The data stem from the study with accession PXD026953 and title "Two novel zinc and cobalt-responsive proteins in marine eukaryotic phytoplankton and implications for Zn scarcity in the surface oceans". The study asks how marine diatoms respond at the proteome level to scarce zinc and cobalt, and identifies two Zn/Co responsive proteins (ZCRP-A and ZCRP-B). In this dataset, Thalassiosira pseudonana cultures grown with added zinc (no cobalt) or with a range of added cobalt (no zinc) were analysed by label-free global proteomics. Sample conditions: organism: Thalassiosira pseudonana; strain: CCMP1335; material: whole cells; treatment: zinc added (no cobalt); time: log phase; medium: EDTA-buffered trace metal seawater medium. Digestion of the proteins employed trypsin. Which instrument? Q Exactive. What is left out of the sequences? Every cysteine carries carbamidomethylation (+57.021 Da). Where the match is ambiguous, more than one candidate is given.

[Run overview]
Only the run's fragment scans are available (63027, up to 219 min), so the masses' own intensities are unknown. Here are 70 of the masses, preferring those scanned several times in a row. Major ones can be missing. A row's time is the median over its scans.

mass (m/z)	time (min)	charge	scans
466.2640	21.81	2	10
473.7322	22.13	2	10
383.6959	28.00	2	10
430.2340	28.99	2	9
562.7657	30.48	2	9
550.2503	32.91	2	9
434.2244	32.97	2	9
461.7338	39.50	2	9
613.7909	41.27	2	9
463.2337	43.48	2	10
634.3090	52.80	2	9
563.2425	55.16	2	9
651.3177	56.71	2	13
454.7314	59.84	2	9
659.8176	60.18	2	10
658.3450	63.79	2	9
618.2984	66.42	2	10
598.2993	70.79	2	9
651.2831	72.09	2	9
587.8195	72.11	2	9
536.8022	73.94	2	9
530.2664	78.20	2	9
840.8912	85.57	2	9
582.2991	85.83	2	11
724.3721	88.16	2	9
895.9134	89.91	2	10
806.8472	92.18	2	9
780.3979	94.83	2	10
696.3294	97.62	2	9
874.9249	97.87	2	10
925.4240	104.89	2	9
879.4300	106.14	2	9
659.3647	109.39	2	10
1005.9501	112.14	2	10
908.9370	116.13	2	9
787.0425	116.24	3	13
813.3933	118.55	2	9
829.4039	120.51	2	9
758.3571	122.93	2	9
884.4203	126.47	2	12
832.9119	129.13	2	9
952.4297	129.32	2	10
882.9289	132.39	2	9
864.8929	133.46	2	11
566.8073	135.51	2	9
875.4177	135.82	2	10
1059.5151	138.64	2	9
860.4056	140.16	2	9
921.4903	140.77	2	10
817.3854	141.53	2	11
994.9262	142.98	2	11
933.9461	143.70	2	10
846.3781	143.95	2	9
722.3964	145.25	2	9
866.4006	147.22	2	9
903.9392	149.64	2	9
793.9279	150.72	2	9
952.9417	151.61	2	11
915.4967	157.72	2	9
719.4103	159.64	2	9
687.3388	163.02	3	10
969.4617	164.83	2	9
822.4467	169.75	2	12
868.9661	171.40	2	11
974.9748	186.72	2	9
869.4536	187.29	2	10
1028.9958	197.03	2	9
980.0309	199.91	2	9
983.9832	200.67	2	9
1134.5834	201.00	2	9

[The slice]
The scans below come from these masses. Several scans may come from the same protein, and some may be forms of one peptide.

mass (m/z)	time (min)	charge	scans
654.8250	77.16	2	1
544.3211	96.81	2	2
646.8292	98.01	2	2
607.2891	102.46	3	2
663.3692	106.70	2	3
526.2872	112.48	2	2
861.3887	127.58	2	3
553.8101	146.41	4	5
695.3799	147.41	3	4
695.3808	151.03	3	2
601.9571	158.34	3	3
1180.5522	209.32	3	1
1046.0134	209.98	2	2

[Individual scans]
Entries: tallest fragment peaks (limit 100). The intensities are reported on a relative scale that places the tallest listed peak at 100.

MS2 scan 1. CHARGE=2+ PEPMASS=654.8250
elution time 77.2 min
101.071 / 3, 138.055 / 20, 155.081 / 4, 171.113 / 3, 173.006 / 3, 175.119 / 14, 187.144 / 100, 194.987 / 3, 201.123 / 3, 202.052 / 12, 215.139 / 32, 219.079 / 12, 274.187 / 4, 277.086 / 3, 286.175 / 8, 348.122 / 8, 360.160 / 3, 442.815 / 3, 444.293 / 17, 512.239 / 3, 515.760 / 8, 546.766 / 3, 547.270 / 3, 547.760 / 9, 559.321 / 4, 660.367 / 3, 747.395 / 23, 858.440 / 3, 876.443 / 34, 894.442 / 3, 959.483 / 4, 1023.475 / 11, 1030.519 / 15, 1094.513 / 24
Peak annotations:
- 175.119: y1 +R
- 274.187: y2 +V
- 444.293: y4 +GL
- 559.321: y5 +D
- 660.367: y6 +T
- 747.395: y7 +S
- 876.443: y8 +E
- 1023.475: y9 +M(ox)
- 512.239: y9++
- 1094.513: y10 +A
- 547.760: y10++
- 215.139: b2 +TI
- 286.175: b3 +A
- 959.483: y9-CH4SO
- 1030.519: y10-CH4SO
- 515.760: y10-CH4SO++
- 187.144: a2
- 171.113: int GL
- 219.079: int AM(ox)
- 277.086: int M(ox)E
- 348.122: int AM(ox)E
Match: TIAM(ox)ESTDGLVR
Assignment confidence: firm
From: ATP synthase subunit beta (THAPS_41256, B5YP88, Thalassiosira pseudonana)

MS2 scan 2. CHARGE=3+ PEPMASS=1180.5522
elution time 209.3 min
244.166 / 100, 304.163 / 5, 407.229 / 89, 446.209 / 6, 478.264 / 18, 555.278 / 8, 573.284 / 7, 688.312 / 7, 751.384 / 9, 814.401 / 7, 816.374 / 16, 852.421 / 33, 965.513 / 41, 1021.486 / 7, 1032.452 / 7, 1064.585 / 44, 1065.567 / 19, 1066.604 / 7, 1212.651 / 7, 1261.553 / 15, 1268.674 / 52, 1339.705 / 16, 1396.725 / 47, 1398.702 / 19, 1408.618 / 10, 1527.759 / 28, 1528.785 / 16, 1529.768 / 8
Peak annotations:
- 244.166: y2 +PK
- 407.229: y3 +Y
- 478.264: y4 +A
- 751.384: y6 +CI
- 852.421: y7 +T
- 965.513: y8 +L
- 1064.585: y9 +V
- 1268.674: y11 +GF
- 1339.705: y12 +A
- 1396.725: y13 +G
- 573.284: b6
- 688.312: b7 +D
- 816.374: b8 +Q
- 1032.452: b10 +SE
- 1261.553: b12 +QT
- 1408.618: b13 +F
- 555.278: b6-H2O
- 304.163: int GFV
- 446.209: int TCIA
Match: VSDGTIDQSEQTFLDDDQM(ox)GAGFVLTCIAYPK via the M+2 peak
Assignment confidence: good
From: Ferredoxin (petF, A0T0N0, Thalassiosira pseudonana)

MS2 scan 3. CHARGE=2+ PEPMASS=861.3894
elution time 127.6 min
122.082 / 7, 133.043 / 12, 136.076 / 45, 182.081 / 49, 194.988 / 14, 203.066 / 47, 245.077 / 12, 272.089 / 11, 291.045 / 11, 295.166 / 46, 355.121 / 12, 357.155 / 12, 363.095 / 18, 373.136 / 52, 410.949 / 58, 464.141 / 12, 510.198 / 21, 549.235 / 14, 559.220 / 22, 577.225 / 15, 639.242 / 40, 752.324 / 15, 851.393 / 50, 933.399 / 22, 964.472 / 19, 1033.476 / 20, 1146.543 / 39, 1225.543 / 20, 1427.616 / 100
Peak annotations:
- 182.081: y1 +Y
- 295.166: y2 +L
- 933.399: y7
- 203.066: b2 +SD
- 363.095: b3 +C
- 464.141: b4 +T
- 577.225: b5 +I
- 1427.616: b12
- 559.220: b5-H2O
- 549.235: a5
- 245.077: int ED
- 373.136: int QED
- 510.198: int HQED
- 133.043: immonium C(cam)
- 136.076: immonium Y
Match: SDCTILVHQEDELY
Assignment confidence: firm
From: Ferredoxin (petF, A0T0N0, Thalassiosira pseudonana)

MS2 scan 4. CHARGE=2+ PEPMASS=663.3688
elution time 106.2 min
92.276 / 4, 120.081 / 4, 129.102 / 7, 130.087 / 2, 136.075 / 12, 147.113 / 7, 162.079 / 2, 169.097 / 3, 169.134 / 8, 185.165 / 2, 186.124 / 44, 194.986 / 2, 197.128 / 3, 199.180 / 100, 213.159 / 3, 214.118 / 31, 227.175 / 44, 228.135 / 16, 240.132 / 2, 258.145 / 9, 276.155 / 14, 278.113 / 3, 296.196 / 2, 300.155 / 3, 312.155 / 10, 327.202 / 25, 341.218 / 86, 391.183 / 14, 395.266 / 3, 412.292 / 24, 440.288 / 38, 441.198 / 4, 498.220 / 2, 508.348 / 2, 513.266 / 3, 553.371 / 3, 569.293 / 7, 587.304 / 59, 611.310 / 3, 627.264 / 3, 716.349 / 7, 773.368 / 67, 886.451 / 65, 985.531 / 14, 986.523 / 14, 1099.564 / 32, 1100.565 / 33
Peak annotations:
- 147.113: y1 +K
- 276.155: y2 +E
- 391.183: y3 +D
- 587.304: y5 +PV
- 716.349: y6 +E
- 773.368: y7 +G
- 886.451: y8 +I
- 1099.564: y10 +NV
- 227.175: b2 +II
- 341.218: b3 +N
- 440.288: b4 +V
- 553.371: b5 +I
- 129.102: y1-H2O
- 130.087: y1-NH3
- 258.145: y2-H2O
- 569.293: y5-H2O
- 199.180: a2
- 412.292: a4
- 169.134: int PV-CO
- 185.165: int VI-CO
- 186.124: int NV-CO
- 197.128: int PV
- 213.159: int VI
- 214.118: int NV
- 228.135: int IN
- 300.155: int IGE
- 312.155: int PVD
- 327.202: int INV
- 441.198: int EPVD
- 1100.565: y10 M+1
Match: IINVIGEPVDEK
Assignment confidence: firm
From: ATP synthase subunit beta (THAPS_41256, B5YP88, Thalassiosira pseudonana)

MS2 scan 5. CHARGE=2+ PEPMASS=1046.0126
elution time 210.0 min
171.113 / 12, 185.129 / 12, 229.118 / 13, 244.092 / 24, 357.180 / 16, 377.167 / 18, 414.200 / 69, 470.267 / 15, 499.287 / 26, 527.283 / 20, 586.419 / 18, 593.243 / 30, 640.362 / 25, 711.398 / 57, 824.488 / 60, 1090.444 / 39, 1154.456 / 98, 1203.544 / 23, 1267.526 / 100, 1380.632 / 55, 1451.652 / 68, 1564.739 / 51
Peak annotations:
- 377.167: y3 +DDK
- 593.243: y5 +SE
- 1154.456: y10
- 1267.526: y11 +L
- 1380.632: y12 +I
- 1451.652: y13 +A
- 1564.739: y14 +I
- 171.113: b2 +GL
- 414.200: b4 +QD
- 527.283: b5 +I
- 640.362: b6 +I
- 711.398: b7 +A
- 824.488: b8 +I
- 1203.544: y11-CH4SO
- 499.287: a5
- 185.129: int IA
- 229.118: int DI
- 244.092: int QD
- 357.180: int LQD
Match: GLQDIIAILGM(ox)DELSEDDK
Assignment confidence: firm
From: ATP synthase subunit beta (THAPS_41256, B5YP88, Thalassiosira pseudonana)

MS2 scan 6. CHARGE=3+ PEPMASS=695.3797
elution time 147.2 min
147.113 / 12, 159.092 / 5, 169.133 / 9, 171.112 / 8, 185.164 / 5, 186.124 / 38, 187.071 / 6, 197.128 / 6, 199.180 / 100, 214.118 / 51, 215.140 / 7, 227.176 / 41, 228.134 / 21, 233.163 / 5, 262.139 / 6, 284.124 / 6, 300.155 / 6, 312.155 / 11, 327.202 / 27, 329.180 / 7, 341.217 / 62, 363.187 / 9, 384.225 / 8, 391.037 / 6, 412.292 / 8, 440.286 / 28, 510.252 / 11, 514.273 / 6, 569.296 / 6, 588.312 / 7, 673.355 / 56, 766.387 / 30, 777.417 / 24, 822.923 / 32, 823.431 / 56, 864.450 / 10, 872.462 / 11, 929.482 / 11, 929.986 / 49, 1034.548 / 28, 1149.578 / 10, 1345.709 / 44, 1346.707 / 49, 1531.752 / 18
Relative to scan 4, the neutral mass is about 758.39 Da heavier. Shared peaks include that scan's b2, b3, b4 and y1. Shifted by that mass: that scan's y2 to 1034.548 (y9 here), y3 to 1149.578 (y10 here), y5 to 1345.709 (y12 here), y7 to 1531.752 (y14 here).
Peak annotations:
- 147.113: y1 +K
- 262.139: y2 +D
- 363.187: y3 +T
- 510.252: y4 +F
- 777.417: y7 +GPI
- 1034.548: y9 +EK
- 1149.578: y10 +D
- 1345.709: y12 +PV
- 673.355: y12++
- 1531.752: y14 +GE
- 766.387: y14++
- 822.923: y15++ +I
- 872.462: y16++ +V
- 929.482: y17++ +N
- 227.176: b2 +II
- 341.217: b3 +N
- 440.286: b4 +V
- 199.180: a2
- 412.292: a4
- 169.133: int PV-CO
- 171.112: int IG
- 186.124: int KG
- 187.071: int GE
- 197.128: int PV
- 214.118: int NV
- 228.134: int IN
- 284.124: int GEP
- 300.155: int IGE
- 312.155: int PVD
- 327.202: int INV
- 384.225: int NVIG
- 569.296: int PVDEK
- 823.431: y15++ M+1
- 1346.707: y12 M+1
Match: IINVIGEPVDEKGPIFTDK
Assignment confidence: firm
From: ATP synthase subunit beta (THAPS_41256, B5YP88, Thalassiosira pseudonana)

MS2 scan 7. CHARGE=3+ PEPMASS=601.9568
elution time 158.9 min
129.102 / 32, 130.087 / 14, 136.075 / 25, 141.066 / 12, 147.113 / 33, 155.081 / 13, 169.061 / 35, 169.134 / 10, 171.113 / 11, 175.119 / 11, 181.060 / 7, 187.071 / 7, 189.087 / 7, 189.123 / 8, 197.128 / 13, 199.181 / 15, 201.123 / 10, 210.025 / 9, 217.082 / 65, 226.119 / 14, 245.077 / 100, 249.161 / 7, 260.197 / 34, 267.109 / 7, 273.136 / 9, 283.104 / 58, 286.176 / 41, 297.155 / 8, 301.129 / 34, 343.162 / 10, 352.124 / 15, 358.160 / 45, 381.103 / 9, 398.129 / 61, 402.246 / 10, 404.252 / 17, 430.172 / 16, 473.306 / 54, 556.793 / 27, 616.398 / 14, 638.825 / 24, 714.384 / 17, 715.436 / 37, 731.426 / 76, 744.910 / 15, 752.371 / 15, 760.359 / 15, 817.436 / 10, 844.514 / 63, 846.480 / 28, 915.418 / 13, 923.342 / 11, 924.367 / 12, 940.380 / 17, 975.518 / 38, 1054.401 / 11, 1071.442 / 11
Peak annotations:
- 147.113: y1 +K
- 260.197: y2 +I
- 473.306: y5 +GGV
- 715.436: y7 +IE
- 846.480: y8 +M
- 975.518: y9 +E
- 556.793: y10++ +H
- 187.071: b2 +EG
- 129.102: y1-H2O
- 130.087: y1-NH3
- 169.061: b2-H2O
- 283.104: b3-H2O
- 398.129: b4-H2O
- 940.380: b8-H2O
- 343.162: int NDL
- 430.172: int YHE
- 136.075: immonium Y
Match: EGNDLYHEMIEGGVIK
Assignment confidence: firm
From: ATP synthase subunit beta (THAPS_41256, B5YP88, Thalassiosira pseudonana)

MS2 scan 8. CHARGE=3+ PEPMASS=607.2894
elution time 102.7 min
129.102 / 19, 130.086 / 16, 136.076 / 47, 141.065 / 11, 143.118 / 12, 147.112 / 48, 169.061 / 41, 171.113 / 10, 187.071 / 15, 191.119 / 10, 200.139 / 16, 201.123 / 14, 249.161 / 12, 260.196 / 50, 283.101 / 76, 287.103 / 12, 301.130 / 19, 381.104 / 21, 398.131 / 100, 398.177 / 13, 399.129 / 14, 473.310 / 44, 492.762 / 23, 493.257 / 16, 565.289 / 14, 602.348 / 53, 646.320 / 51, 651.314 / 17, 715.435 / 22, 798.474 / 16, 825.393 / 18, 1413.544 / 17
Against scan 7, this peptide measures about 16.00 Da heavier. The peaks in common include that scan's b2, y1, y2, y5 and y7.
Peak annotations:
- 147.112: y1 +K
- 260.196: y2 +I
- 473.310: y5 +GGV
- 602.348: y6 +E
- 715.435: y7 +I
- 646.320: y11++
- 187.071: b2 +EG
- 129.102: y1-H2O
- 130.086: y1-NH3
- 798.474: y8-CH4SO
- 169.061: b2-H2O
- 283.101: b3-H2O
- 398.131: b4-H2O
- 301.130: int YH
- 136.076: immonium Y
Match: EGNDLYHEM(ox)IEGGVIK
Assignment confidence: good
From: ATP synthase subunit beta (THAPS_41256, B5YP88, Thalassiosira pseudonana)

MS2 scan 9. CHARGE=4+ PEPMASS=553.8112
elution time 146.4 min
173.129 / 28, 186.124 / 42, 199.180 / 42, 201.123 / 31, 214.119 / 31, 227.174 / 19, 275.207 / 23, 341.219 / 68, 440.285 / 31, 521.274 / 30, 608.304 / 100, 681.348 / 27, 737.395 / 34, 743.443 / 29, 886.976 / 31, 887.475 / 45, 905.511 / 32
Compared with scan 6, the neutral mass is about 128.10 Da heavier. Shared peaks include that scan's b2, b3 and b4. Moved by the same mass, divided by the ion's charge: scan 6's y1 to 275.207 (y2 here), y7 to 905.511 (y8 here), y12++ to 737.395 (y13++ here), y15++ to 886.976 (y16++ here).
Peak annotations:
- 275.207: y2 +KK
- 905.511: y8
- 737.395: y13++
- 886.976: y16++ +IGE
- 227.174: b2 +II
- 341.219: b3 +N
- 440.285: b4 +V
- 199.180: a2
- 186.124: int KG
- 214.119: int NV
- 887.475: y16++ M+1
Match: IINVIGEPVDEKGPIFTDKK
Assignment confidence: good
From: ATP synthase subunit beta (THAPS_41256, B5YP88, Thalassiosira pseudonana)

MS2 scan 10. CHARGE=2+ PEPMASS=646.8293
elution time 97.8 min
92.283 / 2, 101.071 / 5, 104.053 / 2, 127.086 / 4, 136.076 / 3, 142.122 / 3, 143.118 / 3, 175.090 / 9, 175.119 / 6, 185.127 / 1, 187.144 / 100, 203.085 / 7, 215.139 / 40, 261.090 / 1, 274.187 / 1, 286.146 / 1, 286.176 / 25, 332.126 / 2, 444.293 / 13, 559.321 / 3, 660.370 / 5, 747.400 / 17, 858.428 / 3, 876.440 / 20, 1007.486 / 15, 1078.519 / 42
Against scan 1, this peptide measures about 15.99 Da lighter. Recurring here: that scan's b3, y1, y2, y4, y5, y6, y7 and y8. Shifted by that mass: that scan's y9 to 1007.486, y10 to 1078.519.
Peak annotations:
- 175.119: y1 +R
- 274.187: y2 +V
- 444.293: y4 +GL
- 559.321: y5 +D
- 660.370: y6 +T
- 747.400: y7 +S
- 876.440: y8 +E
- 1007.486: y9 +M
- 1078.519: y10 +A
- 215.139: b2 +TI
- 286.176: b3 +A
- 858.428: y8-H2O
- 187.144: a2
- 175.090: int AM-CO
- 185.127: int IA
- 203.085: int AM
- 261.090: int ME
- 332.126: int AME
- 104.053: immonium M
Match: TIAMESTDGLVR
Assignment confidence: firm
From: ATP synthase subunit beta (THAPS_41256, B5YP88, Thalassiosira pseudonana)

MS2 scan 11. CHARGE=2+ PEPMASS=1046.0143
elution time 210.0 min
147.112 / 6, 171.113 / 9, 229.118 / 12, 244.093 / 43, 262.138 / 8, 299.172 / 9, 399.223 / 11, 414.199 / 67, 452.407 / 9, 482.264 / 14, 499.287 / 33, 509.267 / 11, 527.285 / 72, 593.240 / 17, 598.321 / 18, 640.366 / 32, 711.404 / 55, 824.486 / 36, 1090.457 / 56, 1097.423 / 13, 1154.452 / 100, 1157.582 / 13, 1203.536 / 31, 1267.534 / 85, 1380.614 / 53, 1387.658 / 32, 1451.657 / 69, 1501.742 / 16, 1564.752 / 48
Same precursor as scan 5 and at about the same time. Recurring here: scan 5's b7, b8, y5, y10, y11, y12, y13 and y14.
Peak annotations:
- 147.112: y1 +K
- 262.138: y2 +D
- 593.240: y5 +SED
- 1097.423: y9
- 1154.452: y10 +G
- 1267.534: y11 +L
- 1380.614: y12 +I
- 1451.657: y13 +A
- 1564.752: y14 +I
- 171.113: b2 +GL
- 299.172: b3 +Q
- 414.199: b4 +D
- 527.285: b5 +I
- 640.366: b6 +I
- 711.404: b7 +A
- 824.486: b8 +I
- 1090.457: y10-CH4SO
- 1203.536: y11-CH4SO
- 1387.658: y13-CH4SO
- 509.267: b5-H2O
- 499.287: a5
- 229.118: int DI
- 244.093: int QD
Match: GLQDIIAILGM(ox)DELSEDDK
Assignment confidence: firm
From: ATP synthase subunit beta (THAPS_41256, B5YP88, Thalassiosira pseudonana)

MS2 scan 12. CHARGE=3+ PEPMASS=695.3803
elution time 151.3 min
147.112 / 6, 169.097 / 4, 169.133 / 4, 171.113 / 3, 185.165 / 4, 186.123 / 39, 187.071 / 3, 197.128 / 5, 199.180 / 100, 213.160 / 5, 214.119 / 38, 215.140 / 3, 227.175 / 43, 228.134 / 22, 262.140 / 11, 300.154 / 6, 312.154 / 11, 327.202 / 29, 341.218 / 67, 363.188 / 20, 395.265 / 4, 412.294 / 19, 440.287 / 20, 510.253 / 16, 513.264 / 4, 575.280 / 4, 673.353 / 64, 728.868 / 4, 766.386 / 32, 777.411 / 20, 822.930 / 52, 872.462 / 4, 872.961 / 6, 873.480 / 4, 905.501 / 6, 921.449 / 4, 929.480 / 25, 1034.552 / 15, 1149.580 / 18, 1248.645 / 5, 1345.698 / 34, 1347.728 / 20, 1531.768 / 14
Same precursor as scan 6, but 4 min later. Shared peaks include that scan's y10, y12, y12++, y14, y14++, y15++, y16++ and y17++.
Peak annotations:
- 147.112: y1 +K
- 262.140: y2 +D
- 363.188: y3 +T
- 510.253: y4 +F
- 777.411: y7 +GPI
- 905.501: y8 +K
- 1034.552: y9 +E
- 1149.580: y10 +D
- 1248.645: y11 +V
- 1345.698: y12 +P
- 673.353: y12++
- 1531.768: y14 +GE
- 766.386: y14++
- 822.930: y15++ +I
- 872.462: y16++ +V
- 929.480: y17++ +N
- 227.175: b2 +II
- 341.218: b3 +N
- 440.287: b4 +V
- 728.868: y13-H2O++
- 1347.728: b13-NH3
- 199.180: a2
- 412.294: a4
- 169.133: int PV-CO
- 171.113: int IG
- 185.165: int VI-CO
- 186.123: int KG
- 187.071: int GE
- 197.128: int PV
- 213.160: int VI
- 214.119: int NV
- 228.134: int IN
- 300.154: int IGE
- 312.154: int PVD
- 327.202: int INV
- 872.961: y16++ M+1
Match: IINVIGEPVDEKGPIFTDK
Assignment confidence: firm
From: ATP synthase subunit beta (THAPS_41256, B5YP88, Thalassiosira pseudonana)

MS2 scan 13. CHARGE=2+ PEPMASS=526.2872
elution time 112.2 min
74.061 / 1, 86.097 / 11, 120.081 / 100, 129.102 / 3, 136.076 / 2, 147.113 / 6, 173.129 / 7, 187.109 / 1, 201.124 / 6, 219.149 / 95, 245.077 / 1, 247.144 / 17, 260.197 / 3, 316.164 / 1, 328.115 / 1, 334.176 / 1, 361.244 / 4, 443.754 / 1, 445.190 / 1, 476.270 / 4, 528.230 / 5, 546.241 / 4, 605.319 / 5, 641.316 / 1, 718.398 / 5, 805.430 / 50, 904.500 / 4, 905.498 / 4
Peak annotations:
- 147.113: y1 +K
- 260.197: y2 +I
- 361.244: y3 +T
- 476.270: y4 +D
- 605.319: y5 +E
- 718.398: y6 +L
- 805.430: y7 +S
- 904.500: y8 +V
- 247.144: b2 +FV
- 334.176: b3 +S
- 129.102: y1-H2O
- 316.164: b3-H2O
- 219.149: a2
- 173.129: int SL-CO
- 187.109: int VS
- 201.124: int SL
- 245.077: int ED
- 445.190: int SLED
- 74.061: immonium T
- 86.097: immonium L/I
- 120.081: immonium F
- 905.498: y8 M+1
Match: FVSLEDTIK
Assignment confidence: firm
From: ATP synthase subunit beta (THAPS_41256, B5YP88, Thalassiosira pseudonana)

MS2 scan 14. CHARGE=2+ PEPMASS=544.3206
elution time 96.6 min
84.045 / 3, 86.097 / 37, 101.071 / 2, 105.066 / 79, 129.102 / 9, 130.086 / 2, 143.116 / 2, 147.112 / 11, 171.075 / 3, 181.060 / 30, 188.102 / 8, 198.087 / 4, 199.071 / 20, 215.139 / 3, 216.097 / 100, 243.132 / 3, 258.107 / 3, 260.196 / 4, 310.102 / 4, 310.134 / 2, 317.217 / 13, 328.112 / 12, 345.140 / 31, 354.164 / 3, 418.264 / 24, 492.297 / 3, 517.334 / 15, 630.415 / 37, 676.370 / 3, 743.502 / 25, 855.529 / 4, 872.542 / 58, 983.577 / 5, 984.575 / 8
Peak annotations:
- 147.112: y1 +K
- 260.196: y2 +I
- 317.217: y3 +G
- 418.264: y4 +T
- 517.334: y5 +V
- 630.415: y6 +L
- 743.502: y7 +I
- 872.542: y8 +E
- 216.097: b2 +SQ
- 345.140: b3 +E
- 129.102: y1-H2O
- 130.086: y1-NH3
- 983.577: y9-NH3
- 492.297: y9-NH3++
- 198.087: b2-H2O
- 199.071: b2-NH3
- 328.112: b3-NH3
- 188.102: a2
- 215.139: int EI-CO
- 243.132: int EI
- 258.107: int QE
- 84.045: immonium E-H2O
- 86.097: immonium L/I
- 101.071: immonium Q
Match: SQEILVTGIK
Assignment confidence: firm
From: ATP synthase subunit beta (THAPS_41256, B5YP88, Thalassiosira pseudonana)

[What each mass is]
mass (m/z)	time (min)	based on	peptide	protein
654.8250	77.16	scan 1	TIAM(ox)ESTDGLVR	ATP synthase subunit beta (B5YP88)
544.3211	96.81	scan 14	SQEILVTGIK	ATP synthase subunit beta (B5YP88)
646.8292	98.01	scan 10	TIAMESTDGLVR	ATP synthase subunit beta (B5YP88)
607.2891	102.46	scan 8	EGNDLYHEM(ox)IEGGVIK	ATP synthase subunit beta (B5YP88)
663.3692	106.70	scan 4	IINVIGEPVDEK	ATP synthase subunit beta (B5YP88)
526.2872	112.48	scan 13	FVSLEDTIK	ATP synthase subunit beta (B5YP88)
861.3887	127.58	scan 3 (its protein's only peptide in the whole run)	SDCTILVHQEDELY	petF (rests on one peptide)
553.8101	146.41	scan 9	IINVIGEPVDEKGPIFTDKK	ATP synthase subunit beta (B5YP88)
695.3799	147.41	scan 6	IINVIGEPVDEKGPIFTDK	ATP synthase subunit beta (B5YP88)
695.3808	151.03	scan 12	IINVIGEPVDEKGPIFTDK	ATP synthase subunit beta (B5YP88)
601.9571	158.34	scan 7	EGNDLYHEMIEGGVIK	ATP synthase subunit beta (B5YP88)
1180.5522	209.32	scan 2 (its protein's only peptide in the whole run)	VSDGTIDQSEQTFLDDDQM(ox)GAGFVLTCIAYPK via the M+2 peak	petF (rests on one peptide)
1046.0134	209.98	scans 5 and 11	GLQDIIAILGM(ox)DELSEDDK	ATP synthase subunit beta (B5YP88)

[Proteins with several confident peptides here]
- Scans 1, 4, 5, 6, 7, 8, 9, 10, 11, 12, 13 and 14: 8 peptides of ATP synthase subunit beta (THAPS_41256, B5YP88, Thalassiosira pseudonana). These scans cover residues 76-87, 110-129, 149-158, 212-227, 408-426 and 456-464 of its 500 residues.
- Scans 2 and 3: 2 peptides of Ferredoxin (petF, A0T0N0, Thalassiosira pseudonana). These scans cover residues 54-99 of its 99 residues.